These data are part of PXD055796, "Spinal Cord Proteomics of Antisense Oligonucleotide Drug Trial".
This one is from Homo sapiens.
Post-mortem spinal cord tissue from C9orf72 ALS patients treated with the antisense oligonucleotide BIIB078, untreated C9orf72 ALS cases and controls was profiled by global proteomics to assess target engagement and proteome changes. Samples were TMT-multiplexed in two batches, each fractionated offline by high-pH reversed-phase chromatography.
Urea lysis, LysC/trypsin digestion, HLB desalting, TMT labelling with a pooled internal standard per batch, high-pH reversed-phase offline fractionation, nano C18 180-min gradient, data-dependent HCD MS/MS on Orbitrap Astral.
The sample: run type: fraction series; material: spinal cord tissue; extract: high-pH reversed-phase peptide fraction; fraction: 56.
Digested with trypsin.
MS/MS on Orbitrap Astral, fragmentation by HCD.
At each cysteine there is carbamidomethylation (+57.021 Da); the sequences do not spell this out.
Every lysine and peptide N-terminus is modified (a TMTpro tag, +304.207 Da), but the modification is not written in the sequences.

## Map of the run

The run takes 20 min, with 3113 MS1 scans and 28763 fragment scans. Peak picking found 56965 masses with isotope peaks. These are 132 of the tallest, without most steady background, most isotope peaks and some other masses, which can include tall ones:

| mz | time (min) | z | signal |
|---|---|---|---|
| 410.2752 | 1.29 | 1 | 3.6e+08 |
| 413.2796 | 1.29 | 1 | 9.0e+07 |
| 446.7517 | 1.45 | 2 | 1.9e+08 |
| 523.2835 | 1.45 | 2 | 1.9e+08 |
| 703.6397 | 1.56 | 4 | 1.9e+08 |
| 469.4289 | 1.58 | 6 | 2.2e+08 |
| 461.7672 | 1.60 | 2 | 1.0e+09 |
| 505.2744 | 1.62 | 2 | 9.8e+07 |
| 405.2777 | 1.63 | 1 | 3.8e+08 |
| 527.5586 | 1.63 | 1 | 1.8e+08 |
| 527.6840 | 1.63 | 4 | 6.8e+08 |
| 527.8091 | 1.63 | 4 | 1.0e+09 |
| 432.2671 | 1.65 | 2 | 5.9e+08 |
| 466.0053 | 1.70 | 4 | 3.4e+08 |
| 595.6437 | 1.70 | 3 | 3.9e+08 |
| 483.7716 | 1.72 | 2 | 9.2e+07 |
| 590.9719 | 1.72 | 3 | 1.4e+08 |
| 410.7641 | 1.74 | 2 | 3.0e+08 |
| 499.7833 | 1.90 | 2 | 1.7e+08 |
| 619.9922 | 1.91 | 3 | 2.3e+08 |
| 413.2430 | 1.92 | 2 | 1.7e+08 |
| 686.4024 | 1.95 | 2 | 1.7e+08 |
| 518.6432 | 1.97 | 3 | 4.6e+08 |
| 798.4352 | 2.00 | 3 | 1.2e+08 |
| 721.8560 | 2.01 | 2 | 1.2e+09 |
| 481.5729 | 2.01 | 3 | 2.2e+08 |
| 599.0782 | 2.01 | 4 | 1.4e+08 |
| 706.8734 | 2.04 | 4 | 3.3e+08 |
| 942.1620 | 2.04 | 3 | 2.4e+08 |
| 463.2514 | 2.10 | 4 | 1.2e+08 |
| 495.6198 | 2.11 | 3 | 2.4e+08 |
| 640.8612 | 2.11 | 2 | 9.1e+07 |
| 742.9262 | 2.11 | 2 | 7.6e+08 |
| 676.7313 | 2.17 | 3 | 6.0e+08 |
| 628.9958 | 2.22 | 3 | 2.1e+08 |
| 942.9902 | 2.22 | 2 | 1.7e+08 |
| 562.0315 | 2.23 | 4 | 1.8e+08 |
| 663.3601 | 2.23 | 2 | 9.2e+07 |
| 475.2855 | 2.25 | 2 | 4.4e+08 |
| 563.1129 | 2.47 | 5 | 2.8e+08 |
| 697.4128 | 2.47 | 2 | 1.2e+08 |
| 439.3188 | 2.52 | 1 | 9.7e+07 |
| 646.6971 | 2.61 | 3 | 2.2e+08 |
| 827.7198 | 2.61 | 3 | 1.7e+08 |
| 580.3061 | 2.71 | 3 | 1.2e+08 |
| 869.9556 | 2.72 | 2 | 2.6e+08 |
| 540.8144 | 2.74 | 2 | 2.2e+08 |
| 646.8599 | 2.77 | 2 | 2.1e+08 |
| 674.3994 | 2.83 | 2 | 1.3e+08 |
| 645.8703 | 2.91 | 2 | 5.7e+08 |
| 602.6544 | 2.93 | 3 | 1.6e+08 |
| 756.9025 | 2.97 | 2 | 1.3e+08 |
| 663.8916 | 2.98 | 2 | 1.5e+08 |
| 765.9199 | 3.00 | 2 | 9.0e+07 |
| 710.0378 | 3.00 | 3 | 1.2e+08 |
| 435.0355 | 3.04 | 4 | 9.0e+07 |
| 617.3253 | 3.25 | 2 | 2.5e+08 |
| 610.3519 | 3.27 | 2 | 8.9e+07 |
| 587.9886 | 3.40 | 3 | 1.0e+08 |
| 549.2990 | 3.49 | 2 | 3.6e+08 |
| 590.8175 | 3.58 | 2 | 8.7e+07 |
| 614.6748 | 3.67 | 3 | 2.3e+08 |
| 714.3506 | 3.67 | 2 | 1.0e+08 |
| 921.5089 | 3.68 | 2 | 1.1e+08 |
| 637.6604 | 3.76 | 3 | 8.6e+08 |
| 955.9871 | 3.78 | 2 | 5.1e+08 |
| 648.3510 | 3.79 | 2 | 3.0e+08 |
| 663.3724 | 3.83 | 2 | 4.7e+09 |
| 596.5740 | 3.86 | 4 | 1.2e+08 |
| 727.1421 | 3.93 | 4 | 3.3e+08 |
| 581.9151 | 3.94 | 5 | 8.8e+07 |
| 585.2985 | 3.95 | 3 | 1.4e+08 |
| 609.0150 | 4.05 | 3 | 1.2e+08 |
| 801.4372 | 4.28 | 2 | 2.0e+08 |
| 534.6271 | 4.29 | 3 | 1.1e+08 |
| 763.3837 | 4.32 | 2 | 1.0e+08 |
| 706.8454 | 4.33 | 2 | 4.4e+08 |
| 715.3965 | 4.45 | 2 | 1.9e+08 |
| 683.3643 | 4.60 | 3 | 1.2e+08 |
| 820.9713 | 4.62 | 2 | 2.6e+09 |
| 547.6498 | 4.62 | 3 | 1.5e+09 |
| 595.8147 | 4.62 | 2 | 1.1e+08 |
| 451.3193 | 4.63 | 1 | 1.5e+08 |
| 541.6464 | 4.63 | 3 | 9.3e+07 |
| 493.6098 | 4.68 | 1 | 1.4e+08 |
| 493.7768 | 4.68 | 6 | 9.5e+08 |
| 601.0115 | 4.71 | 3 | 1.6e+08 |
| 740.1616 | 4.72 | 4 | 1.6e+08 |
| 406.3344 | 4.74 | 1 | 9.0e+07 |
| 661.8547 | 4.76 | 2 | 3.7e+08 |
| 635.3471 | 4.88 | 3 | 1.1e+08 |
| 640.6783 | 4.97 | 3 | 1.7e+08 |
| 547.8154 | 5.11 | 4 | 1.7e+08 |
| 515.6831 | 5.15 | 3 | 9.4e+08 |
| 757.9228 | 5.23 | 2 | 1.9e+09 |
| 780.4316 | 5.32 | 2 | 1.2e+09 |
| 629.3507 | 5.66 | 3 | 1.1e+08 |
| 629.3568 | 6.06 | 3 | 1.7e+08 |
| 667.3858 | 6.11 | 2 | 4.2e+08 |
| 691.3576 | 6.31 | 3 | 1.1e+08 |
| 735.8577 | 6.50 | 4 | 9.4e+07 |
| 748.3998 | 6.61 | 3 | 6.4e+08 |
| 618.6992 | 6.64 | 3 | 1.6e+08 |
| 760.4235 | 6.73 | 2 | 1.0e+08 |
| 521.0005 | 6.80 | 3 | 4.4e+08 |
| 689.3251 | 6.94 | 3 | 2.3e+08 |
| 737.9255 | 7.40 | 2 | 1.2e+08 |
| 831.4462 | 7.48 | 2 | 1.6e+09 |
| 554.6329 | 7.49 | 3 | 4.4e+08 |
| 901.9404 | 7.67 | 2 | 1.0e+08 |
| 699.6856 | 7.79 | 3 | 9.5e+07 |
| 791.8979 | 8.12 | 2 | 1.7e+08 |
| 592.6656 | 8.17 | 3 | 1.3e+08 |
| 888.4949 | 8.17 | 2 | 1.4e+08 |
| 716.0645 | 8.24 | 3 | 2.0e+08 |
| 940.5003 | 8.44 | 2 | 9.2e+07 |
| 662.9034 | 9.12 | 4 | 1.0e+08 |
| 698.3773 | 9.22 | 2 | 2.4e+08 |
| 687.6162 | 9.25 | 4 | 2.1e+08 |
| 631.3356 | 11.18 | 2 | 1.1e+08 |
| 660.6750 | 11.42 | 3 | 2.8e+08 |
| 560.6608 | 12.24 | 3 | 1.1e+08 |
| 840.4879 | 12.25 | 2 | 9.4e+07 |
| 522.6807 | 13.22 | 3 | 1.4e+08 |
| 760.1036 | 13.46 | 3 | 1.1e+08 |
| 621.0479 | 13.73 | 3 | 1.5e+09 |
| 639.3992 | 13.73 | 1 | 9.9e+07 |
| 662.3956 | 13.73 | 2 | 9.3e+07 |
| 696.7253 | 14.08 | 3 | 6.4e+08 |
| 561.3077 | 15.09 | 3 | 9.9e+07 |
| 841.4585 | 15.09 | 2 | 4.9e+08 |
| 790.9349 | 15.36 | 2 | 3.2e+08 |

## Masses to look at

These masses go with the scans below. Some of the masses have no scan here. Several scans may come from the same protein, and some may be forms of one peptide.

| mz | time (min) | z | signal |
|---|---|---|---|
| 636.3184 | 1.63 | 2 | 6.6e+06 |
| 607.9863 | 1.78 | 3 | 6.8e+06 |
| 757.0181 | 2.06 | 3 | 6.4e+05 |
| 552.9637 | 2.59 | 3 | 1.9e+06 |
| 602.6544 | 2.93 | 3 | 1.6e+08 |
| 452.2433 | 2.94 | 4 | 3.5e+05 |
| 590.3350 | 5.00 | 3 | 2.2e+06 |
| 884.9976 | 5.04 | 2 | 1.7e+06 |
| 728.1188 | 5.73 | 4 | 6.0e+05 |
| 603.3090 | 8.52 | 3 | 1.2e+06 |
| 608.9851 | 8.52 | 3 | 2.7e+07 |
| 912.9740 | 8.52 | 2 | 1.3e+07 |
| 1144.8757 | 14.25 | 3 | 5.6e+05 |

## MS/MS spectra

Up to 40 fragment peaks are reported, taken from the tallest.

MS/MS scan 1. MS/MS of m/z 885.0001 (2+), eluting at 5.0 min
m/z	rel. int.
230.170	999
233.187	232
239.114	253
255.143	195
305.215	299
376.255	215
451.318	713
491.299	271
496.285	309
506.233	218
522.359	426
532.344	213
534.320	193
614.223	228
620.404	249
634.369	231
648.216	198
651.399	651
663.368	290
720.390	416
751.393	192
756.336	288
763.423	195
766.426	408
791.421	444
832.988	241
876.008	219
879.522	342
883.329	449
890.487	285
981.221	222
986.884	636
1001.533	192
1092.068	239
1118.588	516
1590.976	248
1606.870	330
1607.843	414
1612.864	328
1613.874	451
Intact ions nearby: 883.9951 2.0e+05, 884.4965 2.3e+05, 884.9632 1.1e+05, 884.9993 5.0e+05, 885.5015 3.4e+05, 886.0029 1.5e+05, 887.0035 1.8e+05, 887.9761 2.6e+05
Fragment ions: y1 at 451.318, y2 at 522.359, y3 at 651.399, y4 at 766.426, y5 at 879.522, b3 at 534.320, b4 at 663.368, b5 at 720.390, b6 at 791.421, b7 at 890.487, b9 at 1118.588, y3-NH3 at 634.369, a6 at 763.423, p-H2O++ at 876.008, tag ion at 305.215
Suggested sequence: TGAEGAVLDEAK
Probability: 0.99

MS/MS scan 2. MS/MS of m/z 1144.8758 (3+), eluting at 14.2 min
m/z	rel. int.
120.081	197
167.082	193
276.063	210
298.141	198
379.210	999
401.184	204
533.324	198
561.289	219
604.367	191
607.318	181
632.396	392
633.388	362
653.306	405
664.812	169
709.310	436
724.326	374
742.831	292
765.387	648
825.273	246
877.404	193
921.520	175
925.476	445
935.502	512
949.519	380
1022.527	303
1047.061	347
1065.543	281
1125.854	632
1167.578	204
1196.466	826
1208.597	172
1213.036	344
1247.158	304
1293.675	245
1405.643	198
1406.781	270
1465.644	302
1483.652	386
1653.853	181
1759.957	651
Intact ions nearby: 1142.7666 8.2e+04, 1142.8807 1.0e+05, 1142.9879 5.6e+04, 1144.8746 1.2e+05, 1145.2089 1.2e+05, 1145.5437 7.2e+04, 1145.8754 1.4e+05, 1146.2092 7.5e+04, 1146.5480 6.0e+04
Fragment ions: y3 at 379.210, y5 at 607.318, y7 at 765.387, y9 at 935.502, y10 at 1022.527, y13 at 1293.675, y14 at 1406.781, b2 at 533.324, b3 at 632.396, b6 at 949.519, b9 at 1208.597, b11 at 1483.652, b11-H2O at 1465.644, a6 at 921.520, int. PEA at 298.141, F immonium at 120.081
Suggested sequence: EVVTSEDGSDCPEAMDLGTLSGIGTLDGFR
Probability: 0.90

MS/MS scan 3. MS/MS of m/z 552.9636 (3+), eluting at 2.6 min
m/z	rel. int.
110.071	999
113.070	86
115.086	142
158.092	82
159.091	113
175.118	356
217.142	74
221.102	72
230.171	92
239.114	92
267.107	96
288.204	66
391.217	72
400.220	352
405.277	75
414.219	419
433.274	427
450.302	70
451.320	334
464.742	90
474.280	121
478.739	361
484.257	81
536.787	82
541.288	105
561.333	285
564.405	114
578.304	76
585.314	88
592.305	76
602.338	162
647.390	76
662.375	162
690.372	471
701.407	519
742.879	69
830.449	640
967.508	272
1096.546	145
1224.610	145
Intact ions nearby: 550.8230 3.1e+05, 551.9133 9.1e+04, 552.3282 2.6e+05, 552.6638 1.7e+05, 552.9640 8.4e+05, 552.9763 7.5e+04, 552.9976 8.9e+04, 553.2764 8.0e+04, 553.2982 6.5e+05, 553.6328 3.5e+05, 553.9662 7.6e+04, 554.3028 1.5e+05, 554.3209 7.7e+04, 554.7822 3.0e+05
Fragment ions: y1 at 175.118, y2 at 288.204, y3 at 474.280, y4 at 602.338, y5 at 701.407, y6 at 830.449, y7 at 967.508, y7++ at 484.257, y8 at 1096.546, y9 at 1224.610, b1 at 433.274, b2 at 561.333, b3 at 690.372, b4++ at 414.219, b5++ at 478.739, b7++ at 592.305, y1-NH3 at 158.092, y4-NH3 at 585.314, a1 at 405.277, a3 at 662.375, int. EH-CO at 239.114, int. EH at 267.107, H immonium at 110.071, W immonium at 159.091
Suggested sequence: QQEHEVQWLR
Probability: 0.99

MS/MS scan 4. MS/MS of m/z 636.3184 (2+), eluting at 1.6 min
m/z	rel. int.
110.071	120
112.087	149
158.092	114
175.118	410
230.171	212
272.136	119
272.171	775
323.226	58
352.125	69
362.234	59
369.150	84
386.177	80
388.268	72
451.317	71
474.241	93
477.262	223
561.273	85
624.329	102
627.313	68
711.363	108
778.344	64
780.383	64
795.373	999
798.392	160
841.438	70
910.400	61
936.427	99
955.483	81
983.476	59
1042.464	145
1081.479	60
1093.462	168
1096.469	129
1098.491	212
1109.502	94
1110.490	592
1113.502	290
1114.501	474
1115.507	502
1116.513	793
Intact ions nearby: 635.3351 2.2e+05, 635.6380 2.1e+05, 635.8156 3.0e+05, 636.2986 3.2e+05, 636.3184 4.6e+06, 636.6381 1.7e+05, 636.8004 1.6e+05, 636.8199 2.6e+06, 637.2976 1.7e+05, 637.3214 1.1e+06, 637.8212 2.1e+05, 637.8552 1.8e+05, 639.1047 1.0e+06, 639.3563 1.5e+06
Fragment ions: y1 at 175.118, y4 at 474.241, y5 at 561.273, y7 at 795.373, y8 at 910.400, b1 at 362.234, b2 at 477.262, b3 at 624.329, b4 at 711.363, b5 at 798.392, b7 at 983.476, y1-NH3 at 158.092, y2-NH3 at 272.136, y3-NH3 at 386.177, y7-NH3 at 778.344, b5-H2O at 780.383, a7 at 955.483, p-H2O++ at 627.313, R-NH3 immonium at 112.087
Suggested sequence: GDFSSANNR
Probability: 0.99

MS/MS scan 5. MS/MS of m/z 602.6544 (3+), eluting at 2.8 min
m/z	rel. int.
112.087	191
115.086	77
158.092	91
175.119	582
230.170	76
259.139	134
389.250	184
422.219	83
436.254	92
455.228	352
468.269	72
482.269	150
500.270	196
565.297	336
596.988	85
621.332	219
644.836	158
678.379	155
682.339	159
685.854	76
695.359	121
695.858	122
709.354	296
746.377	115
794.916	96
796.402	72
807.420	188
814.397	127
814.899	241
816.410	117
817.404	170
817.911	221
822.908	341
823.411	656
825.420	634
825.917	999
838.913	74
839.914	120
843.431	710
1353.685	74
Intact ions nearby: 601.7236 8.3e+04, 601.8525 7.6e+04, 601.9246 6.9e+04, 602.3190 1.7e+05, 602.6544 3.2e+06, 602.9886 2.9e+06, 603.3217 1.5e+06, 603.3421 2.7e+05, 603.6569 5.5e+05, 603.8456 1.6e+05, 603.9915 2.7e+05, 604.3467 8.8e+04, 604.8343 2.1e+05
Fragment ions: y1 at 175.119, y3 at 389.250, y7 at 746.377, y8 at 843.431, y8++ at 422.219, y9++ at 500.270, y11++ at 621.332, y12++ at 685.854, b1 at 436.254, b2 at 565.297, b3 at 678.379, b4 at 807.420, b5++ at 482.269, b9++ at 644.836, b10++ at 709.354, y1-NH3 at 158.092, y2-NH3 at 259.139, y8-H2O at 825.420, y12-NH3 at 1353.685, R-NH3 immonium at 112.087
Suggested sequence: MELERPGGNEITR
Probability: 0.99

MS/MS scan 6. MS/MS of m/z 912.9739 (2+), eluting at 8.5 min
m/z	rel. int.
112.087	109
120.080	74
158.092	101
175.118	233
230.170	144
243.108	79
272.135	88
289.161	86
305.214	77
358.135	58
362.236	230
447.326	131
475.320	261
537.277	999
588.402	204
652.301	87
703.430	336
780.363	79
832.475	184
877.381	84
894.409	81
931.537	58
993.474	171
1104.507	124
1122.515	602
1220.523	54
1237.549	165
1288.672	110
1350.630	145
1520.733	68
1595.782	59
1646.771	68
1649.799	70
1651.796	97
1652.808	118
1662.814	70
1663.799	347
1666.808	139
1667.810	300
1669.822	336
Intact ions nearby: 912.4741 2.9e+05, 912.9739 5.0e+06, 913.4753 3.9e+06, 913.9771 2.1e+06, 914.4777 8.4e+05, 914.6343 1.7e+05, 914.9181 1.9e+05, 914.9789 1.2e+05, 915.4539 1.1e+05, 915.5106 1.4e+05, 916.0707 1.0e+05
Fragment ions: y1 at 175.118, y2 at 289.161, y4 at 537.277, y5 at 652.301, y6 at 780.363, y7 at 894.409, y8 at 993.474, y9 at 1122.515, y10 at 1237.549, y11 at 1350.630, b1 at 362.236, b2 at 475.320, b3 at 588.402, b4 at 703.430, b5 at 832.475, b6 at 931.537, b9 at 1288.672, y1-NH3 at 158.092, y2-NH3 at 272.135, y7-NH3 at 877.381, y9-H2O at 1104.507, y10-NH3 at 1220.523, a2 at 447.326, int. NQ at 243.108, int. NQD at 358.135, R-NH3 immonium at 112.087, F immonium at 120.080, tag ion at 305.214
Suggested sequence: GLIDEVNQDFTNR
Probability: 0.99

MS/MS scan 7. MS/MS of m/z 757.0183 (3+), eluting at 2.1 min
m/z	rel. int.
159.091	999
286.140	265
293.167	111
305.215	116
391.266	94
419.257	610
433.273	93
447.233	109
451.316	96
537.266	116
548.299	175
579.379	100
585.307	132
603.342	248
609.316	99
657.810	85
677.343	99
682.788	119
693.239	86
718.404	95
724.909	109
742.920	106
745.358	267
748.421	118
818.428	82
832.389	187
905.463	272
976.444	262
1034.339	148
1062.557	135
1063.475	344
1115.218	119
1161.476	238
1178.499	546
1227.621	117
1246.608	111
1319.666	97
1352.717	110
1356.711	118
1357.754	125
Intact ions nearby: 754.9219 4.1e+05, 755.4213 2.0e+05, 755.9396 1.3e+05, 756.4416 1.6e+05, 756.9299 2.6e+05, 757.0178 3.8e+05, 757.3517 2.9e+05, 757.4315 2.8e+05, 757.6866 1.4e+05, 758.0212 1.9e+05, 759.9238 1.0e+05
Fragment ions: y4 at 447.233, y8 at 745.358, y9 at 832.389, y11 at 976.444, y12 at 1063.475, y13 at 1178.499, y14++ at 682.788, b1 at 419.257, b3 at 603.342, b6 at 818.428, b7 at 905.463, y13-NH3 at 1161.476, a1 at 391.266, W immonium at 159.091, tag ion at 305.215
Suggested sequence: NPSSAGSWN[+0.9840]SGSSGPGSTGNR
Probability: 0.99

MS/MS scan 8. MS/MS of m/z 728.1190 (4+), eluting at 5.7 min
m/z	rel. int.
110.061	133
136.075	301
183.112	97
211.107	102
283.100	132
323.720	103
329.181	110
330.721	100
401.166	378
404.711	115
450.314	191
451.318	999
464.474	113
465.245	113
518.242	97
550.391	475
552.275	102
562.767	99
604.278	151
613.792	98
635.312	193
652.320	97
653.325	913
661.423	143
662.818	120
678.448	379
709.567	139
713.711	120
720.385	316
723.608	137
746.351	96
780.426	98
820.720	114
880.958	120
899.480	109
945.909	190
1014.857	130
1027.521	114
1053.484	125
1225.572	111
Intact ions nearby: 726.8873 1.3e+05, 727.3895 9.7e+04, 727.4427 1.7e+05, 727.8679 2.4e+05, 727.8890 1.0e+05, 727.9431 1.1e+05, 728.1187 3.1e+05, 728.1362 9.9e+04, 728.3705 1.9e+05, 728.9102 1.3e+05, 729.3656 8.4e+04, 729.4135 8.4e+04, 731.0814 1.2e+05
Fragment ions: y1 at 451.318, y2 at 550.391, y3 at 678.448, b1 at 465.245, b2 at 552.275, b3 at 653.325, b7 at 1053.484, b9 at 1225.572, y3-NH3 at 661.423, y16-H2O++ at 1027.521, b3-H2O at 635.312, p-NH3++++ at 723.608, int. TVQ at 329.181, int. PSTD at 401.166, Y immonium at 136.075
Suggested sequence: CSTPSTDATVQGNYEDTVQVK selected as M+1
Probability: 0.90

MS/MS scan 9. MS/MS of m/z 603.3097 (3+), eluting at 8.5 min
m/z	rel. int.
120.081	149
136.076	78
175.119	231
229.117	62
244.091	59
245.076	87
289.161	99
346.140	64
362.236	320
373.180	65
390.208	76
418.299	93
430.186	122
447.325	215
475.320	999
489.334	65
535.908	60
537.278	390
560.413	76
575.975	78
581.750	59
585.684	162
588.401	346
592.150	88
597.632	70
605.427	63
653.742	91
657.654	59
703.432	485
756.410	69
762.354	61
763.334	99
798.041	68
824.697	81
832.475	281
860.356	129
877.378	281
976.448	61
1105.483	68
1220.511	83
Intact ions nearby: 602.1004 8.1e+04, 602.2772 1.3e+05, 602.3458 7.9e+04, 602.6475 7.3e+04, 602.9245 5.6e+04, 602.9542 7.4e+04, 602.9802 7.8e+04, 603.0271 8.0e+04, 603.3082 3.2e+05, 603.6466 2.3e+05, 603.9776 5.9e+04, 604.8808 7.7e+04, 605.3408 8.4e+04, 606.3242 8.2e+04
Relative to scan 6, this peptide measures about 17.03 Da lighter. Recurring here: scan 6's b1, b2, b3, b4, b5, y1, y2 and y4. Shifted by that mass: that scan's y7 to 877.378, y8 to 976.448, y9 to 1105.483, y10 to 1220.511.
Fragment ions: y1 at 175.119, y2 at 289.161, y3 at 390.208, y4 at 537.278, y7 at 877.378, y8 at 976.448, y9 at 1105.483, y10 at 1220.511, b1 at 362.236, b2 at 475.320, b3 at 588.401, b4 at 703.432, b5 at 832.475, y3-NH3 at 373.180, y6-H2O at 762.354, y6-NH3 at 763.334, y7-NH3 at 860.356, y7-H2O++ at 430.186, a2 at 447.325, a3 at 560.413, p-NH3+++ at 597.632, int. ID at 229.117, int. QD at 244.091, int. DE at 245.076, F immonium at 120.081
Suggested sequence: GLIDEVN[-17.0265]QDFTNR
Probability: 0.65
Close rivals: GLIDEVNQ[-17.0265]DFTNR, probability 0.05

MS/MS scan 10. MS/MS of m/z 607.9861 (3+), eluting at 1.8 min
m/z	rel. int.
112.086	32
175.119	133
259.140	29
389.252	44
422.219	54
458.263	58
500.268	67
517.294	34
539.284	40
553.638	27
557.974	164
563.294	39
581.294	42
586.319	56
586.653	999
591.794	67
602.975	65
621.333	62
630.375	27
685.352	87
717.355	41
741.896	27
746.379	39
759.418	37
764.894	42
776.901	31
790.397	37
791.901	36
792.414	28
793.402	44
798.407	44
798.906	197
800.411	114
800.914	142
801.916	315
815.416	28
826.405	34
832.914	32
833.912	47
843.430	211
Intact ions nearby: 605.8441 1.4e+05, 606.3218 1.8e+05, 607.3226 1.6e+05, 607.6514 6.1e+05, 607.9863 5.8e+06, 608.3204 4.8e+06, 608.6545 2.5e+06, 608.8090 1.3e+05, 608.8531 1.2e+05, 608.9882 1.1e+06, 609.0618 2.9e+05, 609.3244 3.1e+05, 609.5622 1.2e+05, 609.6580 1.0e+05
Against scan 5, this peptide measures about 16.00 Da heavier. Shared peaks include scan 5's y1, y3, y7, y8, y8++, y9++ and y11++. Shifted by that mass, divided by the ion's charge: that scan's b2 to 581.294, b10++ to 717.355.
Fragment ions: y1 at 175.119, y3 at 389.252, y7 at 746.379, y8 at 843.430, y8++ at 422.219, y9++ at 500.268, y11++ at 621.333, b2 at 581.294, b10++ at 717.355, y2-NH3 at 259.140, y8-NH3 at 826.405, b2-CH4SO at 517.294, b3-CH4SO at 630.375, b4-CH4SO at 759.418, b11-H2O++ at 764.894, b12-H2O++ at 815.416, p-CH4SO+++ at 586.653, R-NH3 immonium at 112.086
Suggested sequence: M[+15.9949]ELERPGGNEITR
Probability: 0.99

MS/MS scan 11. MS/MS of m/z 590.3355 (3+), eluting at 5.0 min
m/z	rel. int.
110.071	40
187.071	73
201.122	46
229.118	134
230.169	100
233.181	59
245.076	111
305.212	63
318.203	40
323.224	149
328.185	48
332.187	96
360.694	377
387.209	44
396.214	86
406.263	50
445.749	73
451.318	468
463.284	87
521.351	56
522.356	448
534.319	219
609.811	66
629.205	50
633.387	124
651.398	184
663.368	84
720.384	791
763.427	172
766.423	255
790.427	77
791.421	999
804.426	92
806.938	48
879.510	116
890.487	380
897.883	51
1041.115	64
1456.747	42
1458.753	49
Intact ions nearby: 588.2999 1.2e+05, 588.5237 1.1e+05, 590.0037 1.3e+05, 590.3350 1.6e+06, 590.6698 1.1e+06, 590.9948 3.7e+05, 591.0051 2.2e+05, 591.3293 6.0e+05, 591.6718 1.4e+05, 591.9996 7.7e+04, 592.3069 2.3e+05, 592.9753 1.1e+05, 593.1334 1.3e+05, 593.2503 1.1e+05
The same neutral mass as scan 1, in a different charge state and at about the same time. The peaks in common include scan 1's b5, b6, b7, y1, y2, y3, y4 and y5.
Fragment ions: y1 at 451.318, y2 at 522.356, y3 at 651.398, y4 at 766.423, y5 at 879.510, b1 at 406.263, b2 at 463.284, b3 at 534.319, b4 at 663.368, b5 at 720.384, b6 at 791.421, b7 at 890.487, y3-H2O at 633.387, a6 at 763.427, int. EG at 187.071, int. LD-CO at 201.122, int. LD at 229.118, int. DE at 245.076, int. VLD at 328.185, tag ion at 305.212
Suggested sequence: TGAEGAVLDEAK
Probability: 0.99

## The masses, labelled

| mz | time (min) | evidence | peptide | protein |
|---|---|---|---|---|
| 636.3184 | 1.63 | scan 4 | GDFSSANNR | FGA |
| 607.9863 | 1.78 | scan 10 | M[+15.9949]ELERPGGNEITR | FGA |
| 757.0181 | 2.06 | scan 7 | NPSSAGSWN[+0.9840]SGSSGPGSTGNR | FGA |
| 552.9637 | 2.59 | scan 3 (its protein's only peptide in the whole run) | QQEHEVQWLR | TRAF2 (rests on one peptide) |
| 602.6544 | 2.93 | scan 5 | MELERPGGNEITR | FGA |
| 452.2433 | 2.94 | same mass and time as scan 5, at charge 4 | MELERPGGNEITR | FGA |
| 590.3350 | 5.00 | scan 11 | TGAEGAVLDEAK | KIF5C (or a close relative) |
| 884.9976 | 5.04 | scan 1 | TGAEGAVLDEAK | KIF5C (or a close relative) |
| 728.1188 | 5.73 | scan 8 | CSTPSTDATVQGNYEDTVQVK selected as M+1 | PTGFRN |
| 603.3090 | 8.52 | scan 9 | GLIDEVN[-17.0265]QDFTNR (uncertain) | FGA, if the peptide is right |
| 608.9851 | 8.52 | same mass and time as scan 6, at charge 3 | GLIDEVNQDFTNR | FGA |
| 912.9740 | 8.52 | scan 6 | GLIDEVNQDFTNR | FGA |
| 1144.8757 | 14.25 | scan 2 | EVVTSEDGSDCPEAMDLGTLSGIGTLDGFR | FGA |

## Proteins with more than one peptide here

- Scans 2, 4, 5, 6, 7 and 10: 5 peptides of Fibrinogen alpha chain (FGA, P02671). These scans cover residues 72-84, 115-123, 259-271, 288-308 and 481-510 of its 866 residues. Scan 9 may belong here too.